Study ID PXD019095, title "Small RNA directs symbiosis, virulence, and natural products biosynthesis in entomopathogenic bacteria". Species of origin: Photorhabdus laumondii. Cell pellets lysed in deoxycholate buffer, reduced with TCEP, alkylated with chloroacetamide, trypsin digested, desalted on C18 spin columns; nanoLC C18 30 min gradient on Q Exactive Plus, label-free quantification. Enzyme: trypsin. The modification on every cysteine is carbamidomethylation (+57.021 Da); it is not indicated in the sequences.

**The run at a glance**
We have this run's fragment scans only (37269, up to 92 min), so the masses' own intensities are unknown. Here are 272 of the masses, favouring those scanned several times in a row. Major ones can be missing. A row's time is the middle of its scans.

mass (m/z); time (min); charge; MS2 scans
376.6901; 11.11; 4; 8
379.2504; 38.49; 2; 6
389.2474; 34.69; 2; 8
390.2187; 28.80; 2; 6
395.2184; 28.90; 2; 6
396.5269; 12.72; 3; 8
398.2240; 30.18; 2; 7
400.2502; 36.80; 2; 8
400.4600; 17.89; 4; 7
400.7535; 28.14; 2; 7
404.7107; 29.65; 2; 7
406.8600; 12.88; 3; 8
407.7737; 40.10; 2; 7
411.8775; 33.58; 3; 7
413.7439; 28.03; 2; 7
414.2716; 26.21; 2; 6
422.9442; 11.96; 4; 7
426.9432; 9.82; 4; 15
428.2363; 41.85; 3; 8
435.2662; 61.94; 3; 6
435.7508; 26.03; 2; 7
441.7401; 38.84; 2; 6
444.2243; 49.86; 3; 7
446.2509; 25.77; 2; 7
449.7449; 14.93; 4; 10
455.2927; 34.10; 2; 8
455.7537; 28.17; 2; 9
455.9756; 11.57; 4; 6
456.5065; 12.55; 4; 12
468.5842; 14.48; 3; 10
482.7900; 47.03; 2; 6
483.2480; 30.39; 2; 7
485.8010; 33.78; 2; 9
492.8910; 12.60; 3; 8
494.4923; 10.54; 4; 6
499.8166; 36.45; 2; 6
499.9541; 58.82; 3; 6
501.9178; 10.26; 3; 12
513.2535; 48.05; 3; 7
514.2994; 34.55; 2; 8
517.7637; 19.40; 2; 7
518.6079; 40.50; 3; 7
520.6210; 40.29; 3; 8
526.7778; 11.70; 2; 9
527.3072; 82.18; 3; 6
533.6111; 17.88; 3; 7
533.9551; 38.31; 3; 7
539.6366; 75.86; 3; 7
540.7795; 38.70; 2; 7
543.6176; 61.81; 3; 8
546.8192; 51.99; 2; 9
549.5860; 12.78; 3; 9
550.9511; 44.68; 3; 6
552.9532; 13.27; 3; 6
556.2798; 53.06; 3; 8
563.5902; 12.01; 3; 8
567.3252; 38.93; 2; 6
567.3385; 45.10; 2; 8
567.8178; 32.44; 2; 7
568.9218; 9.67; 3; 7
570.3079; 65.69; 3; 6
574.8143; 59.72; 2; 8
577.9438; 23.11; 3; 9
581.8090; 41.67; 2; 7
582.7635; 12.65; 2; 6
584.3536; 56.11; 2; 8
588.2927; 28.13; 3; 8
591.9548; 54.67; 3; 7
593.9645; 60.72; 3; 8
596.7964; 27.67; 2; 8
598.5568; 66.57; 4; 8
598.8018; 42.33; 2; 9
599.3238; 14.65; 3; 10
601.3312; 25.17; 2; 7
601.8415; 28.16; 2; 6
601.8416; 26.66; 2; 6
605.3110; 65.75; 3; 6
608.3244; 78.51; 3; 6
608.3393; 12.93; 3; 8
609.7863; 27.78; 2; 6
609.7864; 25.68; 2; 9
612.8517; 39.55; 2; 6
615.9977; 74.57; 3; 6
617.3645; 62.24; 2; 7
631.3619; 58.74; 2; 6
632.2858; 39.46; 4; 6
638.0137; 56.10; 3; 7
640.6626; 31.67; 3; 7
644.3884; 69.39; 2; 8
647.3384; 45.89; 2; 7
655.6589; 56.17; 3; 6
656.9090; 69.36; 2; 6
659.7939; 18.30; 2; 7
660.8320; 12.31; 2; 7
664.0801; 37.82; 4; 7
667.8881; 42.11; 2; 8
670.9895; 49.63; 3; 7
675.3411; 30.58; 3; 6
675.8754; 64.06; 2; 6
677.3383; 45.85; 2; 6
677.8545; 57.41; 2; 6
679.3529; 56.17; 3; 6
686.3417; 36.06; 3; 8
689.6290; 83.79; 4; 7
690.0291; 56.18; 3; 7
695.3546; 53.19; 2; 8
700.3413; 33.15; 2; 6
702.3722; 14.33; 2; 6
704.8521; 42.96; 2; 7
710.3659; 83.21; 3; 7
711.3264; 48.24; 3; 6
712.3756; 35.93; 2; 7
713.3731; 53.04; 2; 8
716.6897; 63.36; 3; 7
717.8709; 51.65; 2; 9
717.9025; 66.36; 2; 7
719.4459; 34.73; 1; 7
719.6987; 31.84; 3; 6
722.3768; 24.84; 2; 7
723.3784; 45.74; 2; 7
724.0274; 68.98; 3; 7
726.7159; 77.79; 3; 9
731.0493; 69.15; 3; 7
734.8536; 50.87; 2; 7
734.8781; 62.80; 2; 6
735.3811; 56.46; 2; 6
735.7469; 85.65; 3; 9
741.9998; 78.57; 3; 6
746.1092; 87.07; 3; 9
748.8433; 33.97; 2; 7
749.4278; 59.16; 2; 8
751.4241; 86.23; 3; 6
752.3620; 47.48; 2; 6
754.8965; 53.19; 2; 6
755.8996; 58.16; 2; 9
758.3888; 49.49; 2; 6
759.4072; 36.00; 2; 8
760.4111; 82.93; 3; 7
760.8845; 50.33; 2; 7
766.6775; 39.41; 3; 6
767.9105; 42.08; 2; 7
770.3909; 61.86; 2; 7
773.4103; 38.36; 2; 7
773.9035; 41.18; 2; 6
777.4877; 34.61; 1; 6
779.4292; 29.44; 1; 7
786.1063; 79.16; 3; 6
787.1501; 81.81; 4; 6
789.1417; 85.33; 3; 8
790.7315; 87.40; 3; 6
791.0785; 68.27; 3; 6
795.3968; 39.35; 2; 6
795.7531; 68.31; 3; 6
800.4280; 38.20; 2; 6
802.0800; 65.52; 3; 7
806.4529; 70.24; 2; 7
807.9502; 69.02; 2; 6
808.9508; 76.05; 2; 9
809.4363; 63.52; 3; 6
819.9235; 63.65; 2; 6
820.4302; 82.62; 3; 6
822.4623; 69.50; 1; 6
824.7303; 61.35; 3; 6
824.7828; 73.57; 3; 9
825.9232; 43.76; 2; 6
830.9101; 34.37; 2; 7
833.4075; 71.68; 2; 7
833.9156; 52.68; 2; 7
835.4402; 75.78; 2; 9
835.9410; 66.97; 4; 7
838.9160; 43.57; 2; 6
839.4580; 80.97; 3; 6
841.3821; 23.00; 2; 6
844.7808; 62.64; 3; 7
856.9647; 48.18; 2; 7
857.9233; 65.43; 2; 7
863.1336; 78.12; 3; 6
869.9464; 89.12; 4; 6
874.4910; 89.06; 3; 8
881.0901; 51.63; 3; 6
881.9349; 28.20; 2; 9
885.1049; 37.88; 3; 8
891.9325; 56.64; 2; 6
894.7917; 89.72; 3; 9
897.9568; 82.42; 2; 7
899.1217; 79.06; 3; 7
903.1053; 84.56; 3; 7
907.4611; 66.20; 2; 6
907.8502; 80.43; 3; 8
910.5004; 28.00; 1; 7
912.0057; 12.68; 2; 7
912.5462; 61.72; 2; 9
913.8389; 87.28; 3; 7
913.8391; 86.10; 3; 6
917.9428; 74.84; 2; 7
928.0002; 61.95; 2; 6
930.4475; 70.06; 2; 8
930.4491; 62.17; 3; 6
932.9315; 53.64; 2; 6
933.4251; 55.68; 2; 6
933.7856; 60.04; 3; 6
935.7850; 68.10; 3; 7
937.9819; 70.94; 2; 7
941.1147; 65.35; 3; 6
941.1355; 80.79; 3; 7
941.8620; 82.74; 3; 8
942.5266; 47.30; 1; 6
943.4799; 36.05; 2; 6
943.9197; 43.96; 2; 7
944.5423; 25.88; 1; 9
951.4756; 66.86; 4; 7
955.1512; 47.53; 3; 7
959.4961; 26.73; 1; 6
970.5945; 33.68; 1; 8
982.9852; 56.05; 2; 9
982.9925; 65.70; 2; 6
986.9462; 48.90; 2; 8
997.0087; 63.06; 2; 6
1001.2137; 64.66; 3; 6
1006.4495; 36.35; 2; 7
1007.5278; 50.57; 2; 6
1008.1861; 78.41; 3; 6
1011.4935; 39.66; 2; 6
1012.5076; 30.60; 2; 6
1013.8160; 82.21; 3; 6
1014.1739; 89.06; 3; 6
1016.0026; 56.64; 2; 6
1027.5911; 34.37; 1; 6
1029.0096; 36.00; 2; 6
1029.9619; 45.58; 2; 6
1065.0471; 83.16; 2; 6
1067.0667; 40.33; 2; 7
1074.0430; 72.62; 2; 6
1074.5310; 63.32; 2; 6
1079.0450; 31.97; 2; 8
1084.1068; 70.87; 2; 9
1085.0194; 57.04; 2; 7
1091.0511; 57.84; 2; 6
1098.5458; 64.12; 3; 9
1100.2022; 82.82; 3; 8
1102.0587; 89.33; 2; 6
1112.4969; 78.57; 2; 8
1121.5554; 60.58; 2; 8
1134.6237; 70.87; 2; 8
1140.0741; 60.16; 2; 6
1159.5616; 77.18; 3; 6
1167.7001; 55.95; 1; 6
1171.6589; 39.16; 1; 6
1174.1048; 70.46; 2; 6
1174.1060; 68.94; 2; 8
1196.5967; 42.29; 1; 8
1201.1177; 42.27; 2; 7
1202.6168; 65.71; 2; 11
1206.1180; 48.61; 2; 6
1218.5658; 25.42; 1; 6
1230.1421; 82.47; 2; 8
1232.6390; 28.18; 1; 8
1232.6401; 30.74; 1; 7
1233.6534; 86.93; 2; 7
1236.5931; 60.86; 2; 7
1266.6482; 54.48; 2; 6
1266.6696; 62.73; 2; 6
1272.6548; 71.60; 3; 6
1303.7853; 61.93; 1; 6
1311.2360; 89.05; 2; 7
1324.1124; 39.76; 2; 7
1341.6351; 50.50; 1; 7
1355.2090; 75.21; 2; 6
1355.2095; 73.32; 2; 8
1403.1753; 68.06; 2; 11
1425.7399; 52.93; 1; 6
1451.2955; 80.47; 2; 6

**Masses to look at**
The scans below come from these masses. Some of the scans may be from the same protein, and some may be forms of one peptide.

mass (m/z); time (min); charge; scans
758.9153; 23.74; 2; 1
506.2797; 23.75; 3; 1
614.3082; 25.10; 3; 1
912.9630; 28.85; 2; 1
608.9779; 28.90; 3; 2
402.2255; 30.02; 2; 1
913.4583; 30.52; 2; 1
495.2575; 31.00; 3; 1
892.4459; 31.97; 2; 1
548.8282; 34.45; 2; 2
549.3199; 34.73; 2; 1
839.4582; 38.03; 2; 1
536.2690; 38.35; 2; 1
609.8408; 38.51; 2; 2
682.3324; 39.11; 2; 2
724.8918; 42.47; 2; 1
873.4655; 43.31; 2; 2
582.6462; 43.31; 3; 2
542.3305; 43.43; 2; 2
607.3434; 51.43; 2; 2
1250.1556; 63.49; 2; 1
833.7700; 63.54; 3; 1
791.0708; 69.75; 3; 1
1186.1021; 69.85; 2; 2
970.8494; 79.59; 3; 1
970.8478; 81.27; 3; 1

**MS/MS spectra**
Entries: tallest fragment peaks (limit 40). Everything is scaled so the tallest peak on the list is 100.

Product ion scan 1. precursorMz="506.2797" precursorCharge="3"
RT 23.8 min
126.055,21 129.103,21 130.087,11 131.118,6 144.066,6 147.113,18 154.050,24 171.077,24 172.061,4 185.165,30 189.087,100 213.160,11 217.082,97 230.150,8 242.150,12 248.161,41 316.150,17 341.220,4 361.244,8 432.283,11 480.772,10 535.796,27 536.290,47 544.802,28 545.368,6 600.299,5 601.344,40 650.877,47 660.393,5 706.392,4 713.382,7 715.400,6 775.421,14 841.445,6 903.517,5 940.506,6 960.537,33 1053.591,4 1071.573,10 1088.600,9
Interpreted peaks:
ion	m/z
y1-18	129.10
y1-17	130.09
y1	147.11
int(VI-28)	185.17
a2	189.09
int(VI)	213.16
b2	217.08
y2-18	230.15
int(IQ)	242.15
y2	248.16
b3	316.15
int(VIQ)	341.22
y3	361.24
y4	432.28
y9^2	480.77
y10-18^2	535.80
y10-17^2	536.29
y10^2	544.80
y5	545.37
y11^2	601.34
y12^2	650.88
y6	660.39
y13-18^2	706.39
y13^2	715.40
y7	775.42
y8	903.52
y9	960.54
y10-17	1071.57
y10	1088.60
Rank 1: SEVIQGKDDIAITK
Probability correct: 99%
Competing matches: none in contention
From: Inclusion body protein (GPY51_22950, A0A6L9JX69)

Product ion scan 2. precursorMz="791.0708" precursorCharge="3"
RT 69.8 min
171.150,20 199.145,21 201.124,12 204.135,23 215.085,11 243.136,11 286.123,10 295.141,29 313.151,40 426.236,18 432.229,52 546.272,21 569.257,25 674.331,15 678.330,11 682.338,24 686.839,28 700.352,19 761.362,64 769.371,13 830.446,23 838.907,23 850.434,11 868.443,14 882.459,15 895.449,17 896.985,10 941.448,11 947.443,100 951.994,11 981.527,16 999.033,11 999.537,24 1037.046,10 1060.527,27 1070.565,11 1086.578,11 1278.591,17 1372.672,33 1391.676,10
Interpreted peaks:
ion	m/z
b2	201.12
y2	204.14
int(PMG)	286.12
int(PSQ-18)	295.14
int(PSQ)	313.15
int(PSQI)	426.24
y4	432.23
y5	546.27
y6	674.33
y12-17^2	678.33
b7-18	682.34
y12^2	686.84
b7	700.35
y7	761.36
b9-18	882.46
y8	947.44
b10-18	981.53
b10	999.54
y9	1060.53
y12	1372.67
Rank 1: LSIGDDVISVPSQIWSQNPMGK
Probability correct: 90%
Competing matches: none in contention
From: Inclusion body protein (GPY51_22950, A0A6L9JX69)

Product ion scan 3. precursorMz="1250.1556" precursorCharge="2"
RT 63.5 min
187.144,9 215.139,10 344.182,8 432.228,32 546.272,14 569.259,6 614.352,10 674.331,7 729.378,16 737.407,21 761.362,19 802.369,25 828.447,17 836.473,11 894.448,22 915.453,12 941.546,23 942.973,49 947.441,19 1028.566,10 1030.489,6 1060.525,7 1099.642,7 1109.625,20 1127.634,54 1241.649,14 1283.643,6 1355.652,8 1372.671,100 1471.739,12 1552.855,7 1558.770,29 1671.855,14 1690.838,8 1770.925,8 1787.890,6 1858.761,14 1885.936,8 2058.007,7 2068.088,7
Against scan 2, this peptide measures about 128.11 Da heavier. The peaks in common include that scan's y4, y5, y6, y7, y8, y9 and y12. Moved by the same mass: scan 2's b7 to 828.45 (b8 here), b10 to 1127.63 (b11 here).
Interpreted peaks:
ion	m/z
y4	432.23
y5	546.27
b6	614.35
y6	674.33
b7	729.38
y7	761.36
b8	828.45
y8	947.44
b10	1028.57
y9	1060.53
a11	1099.64
b11-18	1109.63
b11	1127.63
precursor-17^2	1241.65
y12-17	1355.65
y12	1372.67
y13	1471.74
b15	1552.86
y14	1558.77
y15	1671.86
y16	1770.93
y17	1885.94
y19	2058.01
b19	2068.09
Rank 1: KLSIGDDVISVPSQIWSQNPMGK
Probability correct: 99%
Competing matches: none in contention
From: Inclusion body protein (GPY51_22950, A0A6L9JX69)

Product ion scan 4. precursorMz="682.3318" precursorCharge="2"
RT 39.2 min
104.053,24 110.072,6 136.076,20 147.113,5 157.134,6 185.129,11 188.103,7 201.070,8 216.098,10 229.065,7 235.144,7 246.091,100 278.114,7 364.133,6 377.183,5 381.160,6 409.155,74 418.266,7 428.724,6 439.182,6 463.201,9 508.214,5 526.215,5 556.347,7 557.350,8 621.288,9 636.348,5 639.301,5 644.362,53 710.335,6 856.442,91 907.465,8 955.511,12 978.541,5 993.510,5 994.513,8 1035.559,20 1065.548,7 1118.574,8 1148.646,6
Interpreted peaks:
ion	m/z
M immonium	104.05
Y immonium	136.08
y1	147.11
int(IA-28)	157.13
int(IA)	185.13
b2-17	229.07
b2	246.09
int(NY)	278.11
int(NYV)	377.18
a3	381.16
b3	409.16
y4	418.27
y8^2	428.72
int(PDPE)	439.18
int(PDPES)	526.22
int(PDPESI)	639.30
y6	644.36
y8	856.44
y9	955.51
y10	1118.57
Rank 1: MNYVPDPESIAK
Probability correct: 99%
Competing matches: none in contention
From: Valine--pyruvate transaminase (GPY51_07985, A0A6L9JPZ8)

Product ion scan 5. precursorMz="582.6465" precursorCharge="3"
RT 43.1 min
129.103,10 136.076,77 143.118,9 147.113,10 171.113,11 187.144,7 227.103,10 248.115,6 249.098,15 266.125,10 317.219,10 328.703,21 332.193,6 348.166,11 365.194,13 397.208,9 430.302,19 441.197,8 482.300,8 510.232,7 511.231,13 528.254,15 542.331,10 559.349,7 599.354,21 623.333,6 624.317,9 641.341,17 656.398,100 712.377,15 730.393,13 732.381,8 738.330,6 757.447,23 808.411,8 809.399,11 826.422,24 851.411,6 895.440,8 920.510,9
Interpreted peaks:
ion	m/z
y1-18	129.10
Y immonium	136.08
int(LG-28)	143.12
y1	147.11
int(LG)	171.11
int(PE)	227.10
b2-18	248.12
b2-17	249.10
b2	266.13
y3	317.22
y6^2	328.70
b3-17	348.17
b3	365.19
int(PELG)	397.21
y4	430.30
b4-17	511.23
b4	528.25
y5	559.35
b5-18	623.33
b5-17	624.32
b5	641.34
y6	656.40
b6	712.38
y7	757.45
b7-18	808.41
b7-17	809.40
b7	826.42
y8	920.51
Rank 1: QHVYIANYTPELGLK
Probability correct: 99%
Competing matches: none in contention
From: Inclusion body protein (GPY51_22950, A0A6L9JX69)

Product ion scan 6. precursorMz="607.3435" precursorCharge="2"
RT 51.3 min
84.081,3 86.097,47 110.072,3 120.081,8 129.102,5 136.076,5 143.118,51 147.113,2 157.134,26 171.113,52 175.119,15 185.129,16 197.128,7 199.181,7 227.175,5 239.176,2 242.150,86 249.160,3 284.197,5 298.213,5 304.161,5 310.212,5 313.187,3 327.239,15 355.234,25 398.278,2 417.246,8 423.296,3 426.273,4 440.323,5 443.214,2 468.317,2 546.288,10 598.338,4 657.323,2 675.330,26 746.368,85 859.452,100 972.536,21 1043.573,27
Interpreted peaks:
ion	m/z
L/I immonium	86.10
a2	143.12
int(IA-28)	157.13
b2	171.11
y1	175.12
int(IA)	185.13
int(IL-28)	199.18
int(IL)	227.18
b3	242.15
int(IAI)	298.21
y2	304.16
a4	327.24
b4	355.23
y3	417.25
a5	440.32
int(LAEE)	443.21
b5	468.32
y4	546.29
precursor-18^2	598.34
y5-18	657.32
y5	675.33
y6	746.37
y7	859.45
y8	972.54
y9	1043.57
Rank 1: GIAILAEEIER
Probability correct: 99%
Competing matches: none in contention
From: Valine--pyruvate transaminase (GPY51_07985, A0A6L9JPZ8)

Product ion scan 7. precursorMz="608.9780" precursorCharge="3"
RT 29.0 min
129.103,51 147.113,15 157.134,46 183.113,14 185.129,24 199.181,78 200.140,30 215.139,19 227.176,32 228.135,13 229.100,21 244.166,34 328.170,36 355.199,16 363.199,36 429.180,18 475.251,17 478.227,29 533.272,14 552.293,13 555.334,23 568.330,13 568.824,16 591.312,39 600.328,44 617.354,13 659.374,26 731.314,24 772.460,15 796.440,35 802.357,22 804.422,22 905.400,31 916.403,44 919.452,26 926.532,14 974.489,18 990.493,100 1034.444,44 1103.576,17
Interpreted peaks:
ion	m/z
y1-18	129.10
y1	147.11
y2	244.17
y3-18	355.20
b5	555.33
y6	731.31
b8	796.44
y7	802.36
y8	916.40
Rank 1: KVPMVPSGINANEDEPK
Probability correct: 90%
Competing matches: none in contention
From: Inclusion body protein (GPY51_22950, A0A6L9JX69)

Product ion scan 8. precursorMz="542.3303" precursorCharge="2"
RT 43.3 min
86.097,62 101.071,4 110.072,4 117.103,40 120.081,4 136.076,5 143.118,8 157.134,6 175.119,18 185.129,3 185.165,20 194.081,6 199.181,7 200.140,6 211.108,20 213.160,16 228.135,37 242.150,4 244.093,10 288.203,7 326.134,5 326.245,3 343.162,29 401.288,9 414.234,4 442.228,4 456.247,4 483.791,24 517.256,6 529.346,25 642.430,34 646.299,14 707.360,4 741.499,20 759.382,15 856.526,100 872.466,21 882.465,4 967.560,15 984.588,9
Interpreted peaks:
ion	m/z
L/I immonium	86.10
Q immonium	101.07
y1	175.12
a2	200.14
b2-17	211.11
b2	228.14
int(IQ)	242.15
int(QD)	244.09
y2	288.20
b3-17	326.13
b3	343.16
y3	401.29
a4	414.23
b4	442.23
int(QDVI)	456.25
y8-18^2	483.79
y4	529.35
y5	642.43
y6	741.50
y7	856.53
y8-17	967.56
y8	984.59
Rank 1: VQDVIQIIR
Probability correct: 99%
Competing matches: none in contention
From: Valine--pyruvate transaminase (GPY51_07985, A0A6L9JPZ8)
Another precursor seems to contribute: LVIIEMNPR [z=2] - b2 213.16, b3 326.25, y4 517.26, y5 646.30, y6 759.38, y7 872.47

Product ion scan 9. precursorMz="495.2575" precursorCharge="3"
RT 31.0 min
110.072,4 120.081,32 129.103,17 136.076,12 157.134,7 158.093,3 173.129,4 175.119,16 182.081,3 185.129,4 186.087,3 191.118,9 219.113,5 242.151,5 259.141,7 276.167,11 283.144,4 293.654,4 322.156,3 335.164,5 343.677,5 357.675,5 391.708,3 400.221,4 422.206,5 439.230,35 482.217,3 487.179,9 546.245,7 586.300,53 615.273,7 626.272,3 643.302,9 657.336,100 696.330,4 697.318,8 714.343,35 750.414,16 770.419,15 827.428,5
Interpreted peaks: -
Rank 1: unidentified

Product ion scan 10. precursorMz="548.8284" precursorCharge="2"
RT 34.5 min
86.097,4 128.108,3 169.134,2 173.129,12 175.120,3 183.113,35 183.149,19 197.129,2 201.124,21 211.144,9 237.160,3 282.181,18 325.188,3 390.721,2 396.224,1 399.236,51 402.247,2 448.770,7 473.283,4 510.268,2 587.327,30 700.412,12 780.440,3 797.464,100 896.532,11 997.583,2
Interpreted peaks:
ion	m/z
L/I immonium	86.10
int(VP-28)	169.13
a2	173.13
y1	175.12
b2-18	183.11
int(PI-28)	183.15
int(VP)	197.13
b2	201.12
int(PI)	211.14
b3-18	282.18
int(PIN)	325.19
y7-17^2	390.72
int(PINA)	396.22
y7^2	399.24
y3	402.25
y8^2	448.77
y4	473.28
int(PINAN)	510.27
y5	587.33
y6	700.41
y7-17	780.44
y7	797.46
y8	896.53
y9	997.58
Rank 1: VTVPINANIR
Probability correct: 99%
Competing matches: none in contention
From: Inclusion body protein (GPY51_22950, A0A6L9JX69)

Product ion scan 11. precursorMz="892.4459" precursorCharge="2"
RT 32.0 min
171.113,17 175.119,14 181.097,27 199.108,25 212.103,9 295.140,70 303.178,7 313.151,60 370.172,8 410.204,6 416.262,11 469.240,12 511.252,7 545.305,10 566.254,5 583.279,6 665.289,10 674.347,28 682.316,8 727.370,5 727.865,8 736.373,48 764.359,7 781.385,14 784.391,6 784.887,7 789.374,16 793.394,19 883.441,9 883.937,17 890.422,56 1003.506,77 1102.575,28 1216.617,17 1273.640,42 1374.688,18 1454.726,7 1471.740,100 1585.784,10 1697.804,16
Interpreted peaks:
ion	m/z
a2	171.11
y1	175.12
b2-18	181.10
b2	199.11
int(NP)	212.10
b3-18	295.14
y2	303.18
b3	313.15
int(NPTG)	370.17
b4	410.20
y3	416.26
int(PTGNV)	469.24
b5	511.25
y4	545.31
b7-17	665.29
y5	674.35
b7	682.32
y13-18^2	727.37
y13-17^2	727.87
y13^2	736.37
b8-17	764.36
b8	781.39
y14-18^2	784.39
y14-17^2	784.89
y6	789.37
y14^2	793.39
precursor-18^2	883.44
precursor-17^2	883.94
y7	890.42
y8	1003.51
y9	1102.58
y10	1216.62
y11	1273.64
y12	1374.69
y13-17	1454.73
y13	1471.74
y14	1585.78
Rank 1: PTNPTGNVITDEELQR
Probability correct: 99%
Competing matches: none in contention
From: Valine--pyruvate transaminase (GPY51_07985, A0A6L9JPZ8)

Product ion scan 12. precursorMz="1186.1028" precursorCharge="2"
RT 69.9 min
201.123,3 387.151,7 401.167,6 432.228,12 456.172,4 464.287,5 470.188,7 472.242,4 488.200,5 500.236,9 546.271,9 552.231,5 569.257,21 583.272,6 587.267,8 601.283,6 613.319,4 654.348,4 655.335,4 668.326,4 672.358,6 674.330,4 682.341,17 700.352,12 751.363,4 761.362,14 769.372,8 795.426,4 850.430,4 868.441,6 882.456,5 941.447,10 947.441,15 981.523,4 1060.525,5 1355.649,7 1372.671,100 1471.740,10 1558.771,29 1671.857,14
The same neutral mass as scan 2, at another charge and at about the same time. The peaks in common include that scan's b7, y4, y5, y6, y7, y8, y9 and y12.
Interpreted peaks:
ion	m/z
b2	201.12
int(GDDV)	387.15
int(IGDD)	401.17
y4	432.23
y5	546.27
b6-18	583.27
b6	601.28
a7	672.36
y6	674.33
b7-18	682.34
b7	700.35
y7	761.36
b8-18	795.43
b9-18	882.46
y8	947.44
b10-18	981.52
y9	1060.53
y12-17	1355.65
y12	1372.67
y13	1471.74
y14	1558.77
y15	1671.86
Rank 1: LSIGDDVISVPSQIWSQNPMGK
Probability correct: 99%
Competing matches: none in contention
From: Inclusion body protein (GPY51_22950, A0A6L9JX69)

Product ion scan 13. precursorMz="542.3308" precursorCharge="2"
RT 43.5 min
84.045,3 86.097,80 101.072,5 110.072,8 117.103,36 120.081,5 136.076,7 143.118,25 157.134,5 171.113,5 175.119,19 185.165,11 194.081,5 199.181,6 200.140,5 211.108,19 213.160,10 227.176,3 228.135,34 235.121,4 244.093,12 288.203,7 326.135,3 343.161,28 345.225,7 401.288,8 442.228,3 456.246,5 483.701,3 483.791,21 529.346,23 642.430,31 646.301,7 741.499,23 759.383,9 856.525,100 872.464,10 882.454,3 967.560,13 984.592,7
Same precursor as scan 8 and at about the same time. Recurring here: that scan's y1, y2, y3, y4, y5, y6, y7 and y8.
Interpreted peaks:
ion	m/z
Q-17 immonium	84.05
L/I immonium	86.10
Q immonium	101.07
y1	175.12
int(VI-28)	185.17
int(II-28)	199.18
a2	200.14
b2-17	211.11
int(VI)	213.16
int(II)	227.18
b2	228.14
int(QD)	244.09
y2	288.20
b3-17	326.14
b3	343.16
y3	401.29
b4	442.23
int(QDVI)	456.25
y8-18^2	483.79
y4	529.35
y5	642.43
y6	741.50
y7	856.53
y8-17	967.56
y8	984.59
Rank 1: VQDVIQIIR
Probability correct: 99%
Competing matches: none in contention
From: Valine--pyruvate transaminase (GPY51_07985, A0A6L9JPZ8)

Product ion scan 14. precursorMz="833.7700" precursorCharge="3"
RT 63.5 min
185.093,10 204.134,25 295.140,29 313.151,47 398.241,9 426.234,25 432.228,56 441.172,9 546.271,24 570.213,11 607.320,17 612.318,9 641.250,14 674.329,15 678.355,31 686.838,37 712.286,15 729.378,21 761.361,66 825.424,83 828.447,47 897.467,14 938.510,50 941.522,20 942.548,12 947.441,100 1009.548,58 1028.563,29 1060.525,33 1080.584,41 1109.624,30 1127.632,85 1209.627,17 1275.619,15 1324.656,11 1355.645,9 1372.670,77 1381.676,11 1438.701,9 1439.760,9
Same neutral mass as scan 3, in a different charge state and at about the same time. The peaks in common include scan 3's b11, y4, y5, y6, y7, y8, y9 and y12.
Interpreted peaks:
ion	m/z
int(PS)	185.09
y2	204.13
int(PSQ-18)	295.14
int(PSQ)	313.15
int(PSQI)	426.23
y4	432.23
y5	546.27
int(PSQIW)	612.32
y6	674.33
y12^2	686.84
b7	729.38
y7	761.36
b8	828.45
b9	941.52
y8	947.44
b10	1028.56
y9	1060.53
b11-18	1109.62
b11	1127.63
y11	1275.62
y12-17	1355.65
y12	1372.67
Rank 1: KLSIGDDVISVPSQIWSQNPMGK
Probability correct: 99%
Competing matches: none in contention
From: Inclusion body protein (GPY51_22950, A0A6L9JX69)
Another precursor seems to contribute: AGTGGDEAAIFAGDLFR [z=2] - y5 607.32, y6 678.36, y7 825.42, y8 938.51, y9 1009.55, y10 1080.58, y11 1209.63, y12 1324.66, y13 1381.68, y14 1438.70

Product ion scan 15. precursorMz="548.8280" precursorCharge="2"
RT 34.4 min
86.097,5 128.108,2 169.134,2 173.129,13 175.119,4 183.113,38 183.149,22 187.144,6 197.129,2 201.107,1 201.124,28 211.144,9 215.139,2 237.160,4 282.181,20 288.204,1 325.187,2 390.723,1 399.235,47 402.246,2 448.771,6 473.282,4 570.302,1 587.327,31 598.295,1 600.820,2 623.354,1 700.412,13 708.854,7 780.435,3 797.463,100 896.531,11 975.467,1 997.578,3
Same precursor as scan 10 and at about the same time. The peaks in common include that scan's y4, y5, y6, y7, y7^2, y8, y8^2 and y9.
Interpreted peaks:
ion	m/z
L/I immonium	86.10
int(VP-28)	169.13
a2	173.13
y1	175.12
b2-18	183.11
int(PI-28)	183.15
int(VP)	197.13
b2	201.12
int(PI)	211.14
b3-18	282.18
y2	288.20
int(PIN)	325.19
y7-17^2	390.72
y7^2	399.24
y3	402.25
y8^2	448.77
y4	473.28
y5-17	570.30
y5	587.33
int(PINANI)	623.35
y6	700.41
y7-17	780.44
y7	797.46
y8	896.53
y9	997.58
Rank 1: VTVPINANIR
Probability correct: 99%
Competing matches: none in contention
From: Inclusion body protein (GPY51_22950, A0A6L9JX69)

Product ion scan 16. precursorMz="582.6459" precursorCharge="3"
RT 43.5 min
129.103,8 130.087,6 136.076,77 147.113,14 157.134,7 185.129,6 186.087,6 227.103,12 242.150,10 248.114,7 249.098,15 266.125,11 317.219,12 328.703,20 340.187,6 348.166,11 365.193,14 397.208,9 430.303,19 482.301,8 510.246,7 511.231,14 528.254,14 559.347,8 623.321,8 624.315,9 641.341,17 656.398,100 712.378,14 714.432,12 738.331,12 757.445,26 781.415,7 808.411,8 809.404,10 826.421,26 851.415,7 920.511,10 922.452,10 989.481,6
Same precursor as scan 5 and at about the same time. Shared peaks include that scan's y1, y3, y4, y5, y6, y6^2, y7 and y8.
Interpreted peaks:
ion	m/z
y1-18	129.10
y1-17	130.09
Y immonium	136.08
y1	147.11
int(IA-28)	157.13
int(IA)	185.13
int(AN)	186.09
int(PE)	227.10
b2-18	248.11
b2-17	249.10
b2	266.13
y3	317.22
y6^2	328.70
int(PEL)	340.19
b3-17	348.17
b3	365.19
int(PELG)	397.21
y4	430.30
b4-18	510.25
b4-17	511.23
b4	528.25
y5	559.35
b5-17	624.32
b5	641.34
y6	656.40
b6	712.38
y7	757.45
b7-18	808.41
b7	826.42
y8	920.51
b8	989.48
Rank 1: QHVYIANYTPELGLK
Probability correct: 99%
Competing matches: none in contention
From: Inclusion body protein (GPY51_22950, A0A6L9JX69)

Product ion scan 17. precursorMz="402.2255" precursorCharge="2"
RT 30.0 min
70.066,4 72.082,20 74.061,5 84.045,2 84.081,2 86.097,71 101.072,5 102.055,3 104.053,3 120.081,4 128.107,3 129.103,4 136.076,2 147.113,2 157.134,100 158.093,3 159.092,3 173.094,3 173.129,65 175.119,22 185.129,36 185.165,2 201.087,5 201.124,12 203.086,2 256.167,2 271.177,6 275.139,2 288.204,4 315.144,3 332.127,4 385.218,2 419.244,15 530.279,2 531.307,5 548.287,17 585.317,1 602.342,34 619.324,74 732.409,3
Interpreted peaks:
ion	m/z
E-18 immonium	84.05
L/I immonium	86.10
E immonium	102.06
M immonium	104.05
a2	157.13
y1-17	158.09
int(AE-28)	173.09
y1	175.12
b2	185.13
int(AE)	201.09
b3	256.17
y2-17	271.18
y2	288.20
int(AEM)	332.13
y3	419.24
y4-18	530.28
y4	548.29
y5	619.32
y6	732.41
Rank 1: ALAEMLR
Probability correct: 99%
Competing matches: none in contention
From: Valine--pyruvate transaminase (GPY51_07985, A0A6L9JPZ8)

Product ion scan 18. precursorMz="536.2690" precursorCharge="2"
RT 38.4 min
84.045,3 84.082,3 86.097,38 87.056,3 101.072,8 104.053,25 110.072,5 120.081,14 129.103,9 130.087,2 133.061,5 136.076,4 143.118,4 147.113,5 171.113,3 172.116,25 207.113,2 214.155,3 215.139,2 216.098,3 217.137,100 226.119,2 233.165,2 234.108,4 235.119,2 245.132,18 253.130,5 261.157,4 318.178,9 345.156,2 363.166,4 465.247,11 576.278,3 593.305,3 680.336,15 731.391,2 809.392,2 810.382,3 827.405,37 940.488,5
Interpreted peaks:
ion	m/z
Q-17 immonium	84.05
K-17 immonium	84.08
L/I immonium	86.10
N immonium	87.06
Q immonium	101.07
M immonium	104.05
F immonium	120.08
y1-18	129.10
y1-17	130.09
y1	147.11
int(SQ)	216.10
a2	217.14
b2	245.13
y2	261.16
y3	318.18
int(FSQ-18)	345.16
int(FSQ)	363.17
y4	465.25
y5-17	576.28
y5	593.31
y6	680.34
y7-18	809.39
y7-17	810.38
y7	827.41
y8	940.49
Rank 1: MIFSQFGNK
Probability correct: 99%
Competing matches: none in contention
From: Valine--pyruvate transaminase (GPY51_07985, A0A6L9JPZ8)

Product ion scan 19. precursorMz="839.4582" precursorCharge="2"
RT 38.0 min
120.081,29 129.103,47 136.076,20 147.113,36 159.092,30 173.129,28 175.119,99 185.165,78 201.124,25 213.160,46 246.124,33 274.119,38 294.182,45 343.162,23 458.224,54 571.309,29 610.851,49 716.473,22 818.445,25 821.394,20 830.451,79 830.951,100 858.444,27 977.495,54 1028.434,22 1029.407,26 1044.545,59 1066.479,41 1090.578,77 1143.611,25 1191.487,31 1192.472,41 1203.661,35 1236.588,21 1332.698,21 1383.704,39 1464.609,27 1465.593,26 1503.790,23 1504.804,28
Interpreted peaks:
ion	m/z
F immonium	120.08
Y immonium	136.08
a2	173.13
y1	175.12
b2	201.12
b4	458.22
b5	571.31
y9^2	610.85
y6-17	821.39
precursor-18^2	830.45
precursor-17^2	830.95
y7-17	977.50
y8-17	1090.58
y9-17	1203.66
y10-17	1332.70
b12	1503.79
b12 M+1	1504.80
Rank 1: LSQEIIRPFYQQR
Probability correct: 90%
Competing matches: none in contention
From: Valine--pyruvate transaminase (GPY51_07985, A0A6L9JPZ8)

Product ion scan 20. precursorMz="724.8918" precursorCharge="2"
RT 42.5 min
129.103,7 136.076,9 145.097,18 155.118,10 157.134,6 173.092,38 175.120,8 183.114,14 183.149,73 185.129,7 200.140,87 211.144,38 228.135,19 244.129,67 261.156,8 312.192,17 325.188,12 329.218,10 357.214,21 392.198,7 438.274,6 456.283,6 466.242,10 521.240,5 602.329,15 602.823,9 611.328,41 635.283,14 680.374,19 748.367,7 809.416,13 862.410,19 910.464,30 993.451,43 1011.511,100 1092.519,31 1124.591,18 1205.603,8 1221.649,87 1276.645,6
Interpreted peaks:
ion	m/z
Y immonium	136.08
y1	175.12
int(LP-28)	183.15
a2	200.14
int(LP)	211.14
b2	228.14
int(PIT)	312.19
b3	325.19
b4	438.27
y3	466.24
y10^2	611.33
y5	680.37
y6	809.42
y7	910.46
y8	1011.51
y9	1124.59
y10	1221.65
Rank 1: NLPITTETLYQR
Probability correct: 99%
Competing matches: none in contention
From: Valine--pyruvate transaminase (GPY51_07985, A0A6L9JPZ8)
Another precursor seems to contribute: TAALVMNINEMNK [z=2] - b2 173.09, b3 244.13, y2 261.16, b4 357.21, y3 392.20, b5 456.28, y4 521.24, y5 635.28, y6 748.37, y7 862.41, y8 993.45, y9 1092.52, y10 1205.60, y11 1276.65

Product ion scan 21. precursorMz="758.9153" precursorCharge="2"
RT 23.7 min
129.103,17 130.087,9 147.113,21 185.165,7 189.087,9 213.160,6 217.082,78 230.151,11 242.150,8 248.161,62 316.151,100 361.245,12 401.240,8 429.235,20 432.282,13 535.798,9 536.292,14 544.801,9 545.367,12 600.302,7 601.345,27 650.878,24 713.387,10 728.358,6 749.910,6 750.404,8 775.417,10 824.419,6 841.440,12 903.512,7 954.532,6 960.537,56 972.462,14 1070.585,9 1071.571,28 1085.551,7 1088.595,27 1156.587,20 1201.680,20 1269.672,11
The same neutral mass as scan 1, in a different charge state and at about the same time. Recurring here: that scan's y5, y7, y8, y9, y10, y10^2, y11^2 and y12^2.
Interpreted peaks:
ion	m/z
y1-18	129.10
y1-17	130.09
y1	147.11
int(VI-28)	185.17
a2	189.09
int(VI)	213.16
b2	217.08
y2-18	230.15
int(IQ)	242.15
y2	248.16
b3	316.15
y3	361.25
a4	401.24
b4	429.24
y4	432.28
y10-18^2	535.80
y10-17^2	536.29
y10^2	544.80
y5	545.37
y11^2	601.35
y12^2	650.88
precursor-18^2	749.91
precursor-17^2	750.40
y7	775.42
y8	903.51
y9	960.54
b9	972.46
y10-18	1070.59
y10-17	1071.57
b10	1085.55
y10	1088.60
b11	1156.59
y11	1201.68
b12	1269.67
Rank 1: SEVIQGKDDIAITK
Probability correct: 99%
Competing matches: none in contention
From: Inclusion body protein (GPY51_22950, A0A6L9JX69)

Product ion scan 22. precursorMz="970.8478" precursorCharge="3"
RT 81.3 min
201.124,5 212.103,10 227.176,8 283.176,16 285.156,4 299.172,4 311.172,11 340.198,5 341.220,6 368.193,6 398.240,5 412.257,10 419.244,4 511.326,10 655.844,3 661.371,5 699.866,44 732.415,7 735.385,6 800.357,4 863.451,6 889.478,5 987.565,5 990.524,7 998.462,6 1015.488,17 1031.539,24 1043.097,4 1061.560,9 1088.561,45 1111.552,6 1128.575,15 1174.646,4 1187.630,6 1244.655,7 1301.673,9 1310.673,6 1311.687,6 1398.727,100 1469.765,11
Interpreted peaks:
ion	m/z
int(IS)	201.12
int(PGG)	212.10
b2	227.18
int(NAV)	285.16
int(INA)	299.17
int(PGGV)	311.17
b3	341.22
int(PGGVG)	368.19
int(INAV)	398.24
b4	412.26
y3	419.24
b5	511.33
y5	661.37
y14^2	699.87
y6	732.42
y15^2	735.39
y7	863.45
b10-17	998.46
b10	1015.49
y9	1031.54
y10	1088.56
b11-17	1111.55
b11	1128.58
y11	1187.63
y12	1244.66
y13	1301.67
b13-18	1310.67
b13-18 M+1	1311.69
y14	1398.73
y15	1469.77
Rank 1: IINAVSNMN[+0.9840]GIISLAPGGVGPAMALEMIR
Probability correct: 60%
Competing matches: IINAVSN[+0.9840]MNGIISLAPGGVGPAMALEMIR (30%)
The fragments leave the site open.
From: Valine--pyruvate transaminase (GPY51_07985, A0A6L9JPZ8)

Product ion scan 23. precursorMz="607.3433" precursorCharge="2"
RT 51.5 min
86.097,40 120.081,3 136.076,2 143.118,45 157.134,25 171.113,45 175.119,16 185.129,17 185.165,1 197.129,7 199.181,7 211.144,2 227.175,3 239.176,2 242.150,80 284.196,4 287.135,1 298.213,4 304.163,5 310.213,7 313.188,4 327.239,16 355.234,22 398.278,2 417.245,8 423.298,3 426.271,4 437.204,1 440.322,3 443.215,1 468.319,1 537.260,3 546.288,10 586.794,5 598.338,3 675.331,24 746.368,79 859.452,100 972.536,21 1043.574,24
Same precursor as scan 6 and at about the same time. Shared peaks include scan 6's y2, y3, y4, y5, y6, y7, y8 and y9.
Interpreted peaks:
ion	m/z
L/I immonium	86.10
a2	143.12
int(IA-28)	157.13
b2	171.11
y1	175.12
int(IA)	185.13
int(IL-28)	199.18
int(IL)	227.18
b3	242.15
y2-17	287.14
int(IAI)	298.21
y2	304.16
a4	327.24
b4	355.23
y3	417.25
a5	440.32
int(LAEE)	443.22
b5	468.32
y4	546.29
precursor-18^2	598.34
y5	675.33
y6	746.37
y7	859.45
y8	972.54
y9	1043.57
Rank 1: GIAILAEEIER
Probability correct: 99%
Competing matches: none in contention
From: Valine--pyruvate transaminase (GPY51_07985, A0A6L9JPZ8)

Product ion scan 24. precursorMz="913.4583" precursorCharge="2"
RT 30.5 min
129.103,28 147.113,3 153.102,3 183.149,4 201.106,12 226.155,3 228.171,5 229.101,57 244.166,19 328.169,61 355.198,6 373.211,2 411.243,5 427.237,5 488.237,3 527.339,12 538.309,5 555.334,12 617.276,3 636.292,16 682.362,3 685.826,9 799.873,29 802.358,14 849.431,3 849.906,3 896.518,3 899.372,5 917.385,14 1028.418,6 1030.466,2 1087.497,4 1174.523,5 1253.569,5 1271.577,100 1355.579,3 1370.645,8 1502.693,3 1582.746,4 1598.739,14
Relative to scan 7, the neutral mass is about 0.99 Da heavier. Shared peaks include that scan's b5, y1, y2 and y7. Shifted by that mass: scan 7's y8 to 917.39.
Interpreted peaks:
ion	m/z
y1-18	129.10
y1	147.11
int(PM-28)	201.11
y2-18	226.16
b2	228.17
int(PM)	229.10
y2	244.17
int(VPM)	328.17
y3-18	355.20
y3	373.21
int(VPMV)	427.24
y4	488.24
a5	527.34
b5-17	538.31
b5	555.33
y5	617.28
y12^2	636.29
y13^2	685.83
y15^2	799.87
y7	802.36
y8-18	899.37
y8	917.39
y9	1030.47
y10	1087.50
y11	1174.52
y12-18	1253.57
y12	1271.58
y13	1370.65
b15	1582.75
y15	1598.74
Rank 1: KVPMVPSGIN[+0.9840]ANEDEPK
Probability correct: 95%
Competing matches: none in contention
From: Inclusion body protein (GPY51_22950, A0A6L9JX69)

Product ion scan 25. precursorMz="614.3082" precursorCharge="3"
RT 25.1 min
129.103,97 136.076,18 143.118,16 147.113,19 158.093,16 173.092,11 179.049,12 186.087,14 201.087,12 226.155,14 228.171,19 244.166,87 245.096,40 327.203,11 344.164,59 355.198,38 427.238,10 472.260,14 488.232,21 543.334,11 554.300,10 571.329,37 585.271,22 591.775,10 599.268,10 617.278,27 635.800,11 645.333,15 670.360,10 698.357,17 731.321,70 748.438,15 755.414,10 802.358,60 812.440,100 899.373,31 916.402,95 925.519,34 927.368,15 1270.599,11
Against scan 7, this peptide measures about 15.99 Da heavier. Recurring here: scan 7's y1, y2, y6, y7 and y8. Shifted by that mass: scan 7's b5 to 571.33, b8 to 812.44.
Interpreted peaks:
ion	m/z
y1-18	129.10
y1	147.11
int(NA-28)	158.09
int(NA)	186.09
y2-18	226.16
b2	228.17
y2	244.17
int(PM[+15.9949])	245.10
int(VPM[+15.9949])	344.16
y3-18	355.20
b4	472.26
y4	488.23
a5	543.33
b5-17	554.30
b5	571.33
int(PM[+15.9949]VPSG)	585.27
y5-18	599.27
y5	617.28
y12^2	635.80
y6	731.32
b8-64	748.44
b7	755.41
y7	802.36
b8	812.44
y8-17	899.37
y8	916.40
b9	925.52
y12	1270.60
Rank 1: KVPM[+15.9949]VPSGINANEDEPK
Probability correct: 99%
Competing matches: none in contention
From: Inclusion body protein (GPY51_22950, A0A6L9JX69)

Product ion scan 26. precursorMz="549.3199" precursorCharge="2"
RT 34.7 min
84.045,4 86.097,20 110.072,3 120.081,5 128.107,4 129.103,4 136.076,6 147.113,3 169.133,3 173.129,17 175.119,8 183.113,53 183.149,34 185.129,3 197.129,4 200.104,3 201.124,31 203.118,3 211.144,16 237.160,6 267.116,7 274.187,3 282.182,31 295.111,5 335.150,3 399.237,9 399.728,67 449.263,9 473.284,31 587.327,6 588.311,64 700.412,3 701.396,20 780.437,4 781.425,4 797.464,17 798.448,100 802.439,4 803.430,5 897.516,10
Against scan 10, the neutral mass is about 0.98 Da heavier. Shared peaks include that scan's b2, y1 and y4. Moved by the same mass, divided by the ion's charge: that scan's y5 to 588.31, y6 to 701.40, y7 to 798.45, y7^2 to 399.73, y8 to 897.52.
Interpreted peaks:
ion	m/z
L/I immonium	86.10
int(VP-28)	169.13
a2	173.13
y1	175.12
b2-18	183.11
int(PI-28)	183.15
int(VP)	197.13
b2	201.12
int(PI)	211.14
b3-18	282.18
y7^2	399.73
y8^2	449.26
y4	473.28
y5	588.31
y6	701.40
y7-17	781.43
y7	798.45
y8	897.52
Rank 1: VTVPIN[+0.9840]ANIR
Probability correct: 98%
Competing matches: none in contention
From: Inclusion body protein (GPY51_22950, A0A6L9JX69)

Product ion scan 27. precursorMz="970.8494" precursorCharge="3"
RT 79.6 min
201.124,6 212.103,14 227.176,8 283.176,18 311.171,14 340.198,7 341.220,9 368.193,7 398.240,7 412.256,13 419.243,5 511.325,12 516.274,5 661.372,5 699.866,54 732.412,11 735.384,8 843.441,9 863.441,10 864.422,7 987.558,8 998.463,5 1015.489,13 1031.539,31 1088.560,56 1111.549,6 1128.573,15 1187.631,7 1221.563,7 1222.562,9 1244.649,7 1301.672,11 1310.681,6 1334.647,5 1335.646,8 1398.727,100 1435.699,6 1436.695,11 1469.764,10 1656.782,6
Interpreted peaks:
ion	m/z
int(IS)	201.12
int(PGG)	212.10
b2	227.18
int(PGGV)	311.17
b3	341.22
int(PGGVG)	368.19
int(INAV)	398.24
b4	412.26
y3	419.24
b5	511.33
y9^2	516.27
y5	661.37
y14^2	699.87
y6	732.41
y15^2	735.38
b8	843.44
y7	863.44
b10-17	998.46
b10	1015.49
y9	1031.54
y10	1088.56
b11-17	1111.55
b11	1128.57
y11	1187.63
y12	1244.65
y13	1301.67
b13-18	1310.68
y14	1398.73
y15	1469.76
Rank 1: IINAVSNMN[+0.9840]GIISLAPGGVGPAMALEMIR
Probability correct: 80%
Competing matches: IINAVSN[+0.9840]MNGIISLAPGGVGPAMALEMIR (10%)
From: Valine--pyruvate transaminase (GPY51_07985, A0A6L9JPZ8)

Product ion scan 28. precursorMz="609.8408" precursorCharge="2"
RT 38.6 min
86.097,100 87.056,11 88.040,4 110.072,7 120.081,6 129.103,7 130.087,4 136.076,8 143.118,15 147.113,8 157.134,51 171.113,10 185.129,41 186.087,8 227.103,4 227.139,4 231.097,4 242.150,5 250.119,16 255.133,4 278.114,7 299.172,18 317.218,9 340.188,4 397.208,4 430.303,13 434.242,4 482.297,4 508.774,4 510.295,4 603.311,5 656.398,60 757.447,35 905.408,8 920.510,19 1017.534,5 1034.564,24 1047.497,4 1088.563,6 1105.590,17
Against scan 16, this peptide measures about 527.25 Da lighter. The peaks in common include that scan's y1, y3, y4, y6, y7 and y8. Moved by the same mass: that scan's b6 to 185.13 (b2 here), b7 to 299.17 (b3 here).
Interpreted peaks:
ion	m/z
L/I immonium	86.10
N immonium	87.06
y1-18	129.10
y1-17	130.09
Y immonium	136.08
int(LG-28)	143.12
y1	147.11
a2	157.13
int(LG)	171.11
b2	185.13
int(AN)	186.09
int(PE)	227.10
int(NY-28)	250.12
int(NY)	278.11
b3	299.17
y3	317.22
int(PEL)	340.19
int(PELG)	397.21
y4	430.30
y9-18^2	508.77
int(PELGL)	510.30
y6	656.40
y7	757.45
y8	920.51
y9-17	1017.53
y10-17	1088.56
y10	1105.59
Rank 1: IANYTPELGLK
Probability correct: 99%
Competing matches: none in contention
From: Inclusion body protein (GPY51_22950, A0A6L9JX69)

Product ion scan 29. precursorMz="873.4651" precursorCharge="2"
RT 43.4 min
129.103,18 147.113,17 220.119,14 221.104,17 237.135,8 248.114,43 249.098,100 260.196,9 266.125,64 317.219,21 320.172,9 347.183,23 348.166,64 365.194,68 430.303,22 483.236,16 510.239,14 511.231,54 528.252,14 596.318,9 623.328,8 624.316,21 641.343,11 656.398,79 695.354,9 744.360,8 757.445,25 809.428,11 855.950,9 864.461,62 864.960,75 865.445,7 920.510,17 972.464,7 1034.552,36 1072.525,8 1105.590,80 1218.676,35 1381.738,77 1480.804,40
Same neutral mass as scan 16, at another charge and at about the same time. The peaks in common include scan 16's b4, b5, y1, y3, y4, y6, y7 and y8.
Interpreted peaks:
ion	m/z
y1-18	129.10
y1	147.11
int(HV)	237.14
b2-18	248.11
b2-17	249.10
y2	260.20
b2	266.13
y3	317.22
b3-18	347.18
b3-17	348.17
b3	365.19
y4	430.30
b4-17	511.23
b4	528.25
b5-18	623.33
b5-17	624.32
b5	641.34
y6	656.40
b6-17	695.35
y7	757.45
y14^2	809.43
precursor-18^2	864.46
precursor-17^2	864.96
y8	920.51
b8-17	972.46
y9	1034.55
b9-18	1072.53
y10	1105.59
y11	1218.68
y12	1381.74
y13	1480.80
Rank 1: QHVYIANYTPELGLK
Probability correct: 99%
Competing matches: none in contention
From: Inclusion body protein (GPY51_22950, A0A6L9JX69)

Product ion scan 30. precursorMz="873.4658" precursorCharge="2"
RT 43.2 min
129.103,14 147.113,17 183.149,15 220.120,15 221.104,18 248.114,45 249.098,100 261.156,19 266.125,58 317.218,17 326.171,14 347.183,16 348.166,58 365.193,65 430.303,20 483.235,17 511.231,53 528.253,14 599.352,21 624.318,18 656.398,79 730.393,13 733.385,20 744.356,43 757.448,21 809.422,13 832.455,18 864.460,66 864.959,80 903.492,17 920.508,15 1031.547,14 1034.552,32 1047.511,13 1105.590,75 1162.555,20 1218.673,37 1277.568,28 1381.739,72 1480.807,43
Same neutral mass as scan 5, at another charge and at about the same time. Shared peaks include scan 5's b3, b4, y1, y3, y4, y6, y7 and y8.
Interpreted peaks:
ion	m/z
y1-18	129.10
y1	147.11
b2-18	248.11
b2-17	249.10
b2	266.13
y3	317.22
b3-18	347.18
b3-17	348.17
b3	365.19
y4	430.30
b4-17	511.23
b4	528.25
b5-17	624.32
y6	656.40
y7	757.45
precursor-18^2	864.46
precursor-17^2	864.96
y8	920.51
y9	1034.55
y10	1105.59
y11	1218.67
y12	1381.74
y13	1480.81
Rank 1: QHVYIANYTPELGLK
Probability correct: 99%
Competing matches: none in contention
From: Inclusion body protein (GPY51_22950, A0A6L9JX69)
Another precursor seems to contribute: IGSPLDDSTEMGPLANK [z=2] - y2 261.16, y6 599.35, y7 730.39, y10 1047.51, y11 1162.56, y12 1277.57

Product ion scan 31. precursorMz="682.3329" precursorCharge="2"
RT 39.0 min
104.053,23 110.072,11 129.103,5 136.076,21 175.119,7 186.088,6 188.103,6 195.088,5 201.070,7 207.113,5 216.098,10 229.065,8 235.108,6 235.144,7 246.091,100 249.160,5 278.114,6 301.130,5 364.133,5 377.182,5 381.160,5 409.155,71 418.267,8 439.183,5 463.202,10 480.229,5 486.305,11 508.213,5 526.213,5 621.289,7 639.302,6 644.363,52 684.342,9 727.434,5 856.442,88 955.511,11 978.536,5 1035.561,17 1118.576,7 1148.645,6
The same precursor as scan 4 and at about the same time. Recurring here: that scan's b2, b3, y4, y6, y8, y9 and y10.
Interpreted peaks:
ion	m/z
M immonium	104.05
y1-18	129.10
Y immonium	136.08
b2-17	229.07
b2	246.09
int(NY)	278.11
int(NYV)	377.18
a3	381.16
b3	409.16
y4	418.27
int(PDPE)	439.18
int(PDPES)	526.21
int(PDPESI)	639.30
y6	644.36
y8	856.44
y9	955.51
y10	1118.58
Rank 1: MNYVPDPESIAK
Probability correct: 90%
Competing matches: none in contention
From: Valine--pyruvate transaminase (GPY51_07985, A0A6L9JPZ8)

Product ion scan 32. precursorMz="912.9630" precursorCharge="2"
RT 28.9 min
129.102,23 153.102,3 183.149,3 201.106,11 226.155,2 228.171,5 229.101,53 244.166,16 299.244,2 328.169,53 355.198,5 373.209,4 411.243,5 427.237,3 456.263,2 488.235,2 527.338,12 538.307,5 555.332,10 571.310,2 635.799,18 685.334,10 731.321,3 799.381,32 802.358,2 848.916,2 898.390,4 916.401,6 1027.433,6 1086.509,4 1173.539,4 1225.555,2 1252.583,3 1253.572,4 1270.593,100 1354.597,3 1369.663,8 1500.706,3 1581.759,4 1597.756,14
The same neutral mass as scan 7, at another charge and at about the same time. Recurring here: scan 7's b5, y2, y6, y7 and y8.
Interpreted peaks:
ion	m/z
y1-18	129.10
int(PM-28)	201.11
y2-18	226.16
b2	228.17
int(PM)	229.10
y2	244.17
int(VPM)	328.17
y3-18	355.20
y3	373.21
int(VPMV)	427.24
b4	456.26
y4	488.24
a5	527.34
b5-17	538.31
b5	555.33
y12^2	635.80
y13^2	685.33
y6	731.32
y15^2	799.38
y7	802.36
y16^2	848.92
y8-18	898.39
y8	916.40
y10	1086.51
y11	1173.54
y12-18	1252.58
y12-17	1253.57
y12	1270.59
y13	1369.66
y14	1500.71
b15	1581.76
y15	1597.76
Rank 1: KVPMVPSGINANEDEPK
Probability correct: 99%
Competing matches: none in contention
From: Inclusion body protein (GPY51_22950, A0A6L9JX69)

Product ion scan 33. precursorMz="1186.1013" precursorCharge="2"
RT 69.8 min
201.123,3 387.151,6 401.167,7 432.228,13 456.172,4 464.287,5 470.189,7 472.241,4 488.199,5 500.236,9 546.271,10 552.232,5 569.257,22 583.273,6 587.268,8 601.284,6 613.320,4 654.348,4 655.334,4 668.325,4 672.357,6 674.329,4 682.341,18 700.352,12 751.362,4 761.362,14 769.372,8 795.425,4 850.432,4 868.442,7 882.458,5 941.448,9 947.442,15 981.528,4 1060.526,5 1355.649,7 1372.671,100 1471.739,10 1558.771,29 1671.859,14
The same neutral mass as scan 2, at another charge and at about the same time. Shared peaks include that scan's b7, y4, y5, y6, y7, y8, y9 and y12.
Interpreted peaks:
ion	m/z
b2	201.12
int(GDDV)	387.15
int(IGDD)	401.17
y4	432.23
y5	546.27
b6-18	583.27
b6	601.28
a7	672.36
y6	674.33
b7-18	682.34
b7	700.35
y7	761.36
b8-18	795.43
b9-18	882.46
y8	947.44
b10-18	981.53
y9	1060.53
y12-17	1355.65
y12	1372.67
y13	1471.74
y14	1558.77
y15	1671.86
Rank 1: LSIGDDVISVPSQIWSQNPMGK
Probability correct: 99%
Competing matches: none in contention
From: Inclusion body protein (GPY51_22950, A0A6L9JX69)

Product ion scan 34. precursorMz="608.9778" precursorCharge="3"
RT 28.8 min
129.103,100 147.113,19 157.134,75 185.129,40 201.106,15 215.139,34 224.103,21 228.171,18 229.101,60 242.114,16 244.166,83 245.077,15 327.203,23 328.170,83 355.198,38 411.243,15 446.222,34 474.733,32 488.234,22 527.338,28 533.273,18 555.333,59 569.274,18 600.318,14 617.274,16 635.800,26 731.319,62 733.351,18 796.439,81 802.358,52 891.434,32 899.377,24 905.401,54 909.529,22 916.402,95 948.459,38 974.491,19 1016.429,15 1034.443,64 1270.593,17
Same neutral mass as scan 32, in a different charge state and at about the same time. The peaks in common include that scan's b5, y2, y4, y6, y7, y8, y12 and y12^2.
Interpreted peaks:
ion	m/z
y1-18	129.10
y1	147.11
int(PM-28)	201.11
int(PSG-18)	224.10
b2	228.17
int(PM)	229.10
int(PSG)	242.11
y2	244.17
int(ED)	245.08
int(VPM)	328.17
y3-18	355.20
y4	488.23
a5	527.34
b5	555.33
int(PMVPSG)	569.27
y5	617.27
y12^2	635.80
y6	731.32
b8	796.44
y7	802.36
y8-17	899.38
b9	909.53
y8	916.40
y12	1270.59
Rank 1: KVPMVPSGINANEDEPK
Probability correct: 99%
Competing matches: none in contention
From: Inclusion body protein (GPY51_22950, A0A6L9JX69)
Another precursor seems to contribute: ALEGDAEWEAK [z=2] - b2 185.13, y4 533.27, y6 733.35, y8 905.40, y9 1034.44

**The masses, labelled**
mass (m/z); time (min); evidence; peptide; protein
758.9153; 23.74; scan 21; SEVIQGKDDIAITK; Inclusion body protein (A0A6L9JX69)
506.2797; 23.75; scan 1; SEVIQGKDDIAITK; Inclusion body protein (A0A6L9JX69)
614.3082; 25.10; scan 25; KVPM[+15.9949]VPSGINANEDEPK; Inclusion body protein (A0A6L9JX69)
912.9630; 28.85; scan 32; KVPMVPSGINANEDEPK; Inclusion body protein (A0A6L9JX69)
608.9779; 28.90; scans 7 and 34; KVPMVPSGINANEDEPK; Inclusion body protein (A0A6L9JX69)
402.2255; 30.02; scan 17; ALAEMLR; Valine--pyruvate transaminase (A0A6L9JPZ8)
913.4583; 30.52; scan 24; KVPMVPSGIN[+0.9840]ANEDEPK; Inclusion body protein (A0A6L9JX69)
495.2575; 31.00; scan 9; not assigned; -
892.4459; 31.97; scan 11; PTNPTGNVITDEELQR; Valine--pyruvate transaminase (A0A6L9JPZ8)
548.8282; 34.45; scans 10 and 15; VTVPINANIR; Inclusion body protein (A0A6L9JX69)
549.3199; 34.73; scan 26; VTVPIN[+0.9840]ANIR; Inclusion body protein (A0A6L9JX69)
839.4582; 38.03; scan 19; LSQEIIRPFYQQR; Valine--pyruvate transaminase (A0A6L9JPZ8)
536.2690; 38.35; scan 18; MIFSQFGNK; Valine--pyruvate transaminase (A0A6L9JPZ8)
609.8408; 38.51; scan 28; IANYTPELGLK; Inclusion body protein (A0A6L9JX69)
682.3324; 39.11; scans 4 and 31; MNYVPDPESIAK; Valine--pyruvate transaminase (A0A6L9JPZ8)
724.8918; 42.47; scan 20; NLPITTETLYQR; Valine--pyruvate transaminase (A0A6L9JPZ8)
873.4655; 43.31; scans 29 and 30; QHVYIANYTPELGLK; Inclusion body protein (A0A6L9JX69)
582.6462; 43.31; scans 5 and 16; QHVYIANYTPELGLK; Inclusion body protein (A0A6L9JX69)
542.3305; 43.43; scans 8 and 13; VQDVIQIIR; Valine--pyruvate transaminase (A0A6L9JPZ8)
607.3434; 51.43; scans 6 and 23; GIAILAEEIER; Valine--pyruvate transaminase (A0A6L9JPZ8)
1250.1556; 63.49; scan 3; KLSIGDDVISVPSQIWSQNPMGK; Inclusion body protein (A0A6L9JX69)
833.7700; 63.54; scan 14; KLSIGDDVISVPSQIWSQNPMGK; Inclusion body protein (A0A6L9JX69)
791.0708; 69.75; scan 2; LSIGDDVISVPSQIWSQNPMGK; Inclusion body protein (A0A6L9JX69)
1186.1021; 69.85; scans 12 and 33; LSIGDDVISVPSQIWSQNPMGK; Inclusion body protein (A0A6L9JX69)
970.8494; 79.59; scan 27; IINAVSNMN[+0.9840]GIISLAPGGVGPAMALEMIR (uncertain); Valine--pyruvate transaminase (A0A6L9JPZ8)
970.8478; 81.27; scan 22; IINAVSNMN[+0.9840]GIISLAPGGVGPAMALEMIR (site uncertain); Valine--pyruvate transaminase (A0A6L9JPZ8)

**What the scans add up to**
- Scans 1, 2, 3, 5, 7, 10, 12, 14, 15, 16, 21, 24, 25, 26, 28, 29, 30, 32, 33 and 34: 7 peptides of Inclusion body protein (GPY51_22950, A0A6L9JX69). These scans cover residues 3-16, 55-69, 78-87 and 108-147 of its 197 residues.
- Scans 4, 6, 8, 11, 13, 17, 18, 19, 20, 22, 23, 27 and 31: 9 peptides of Valine--pyruvate transaminase (GPY51_07985, A0A6L9JPZ8). These scans cover residues 1-9, 82-88, 188-203, 266-294, 301-322, 347-358 and 389-411 of its 417 residues.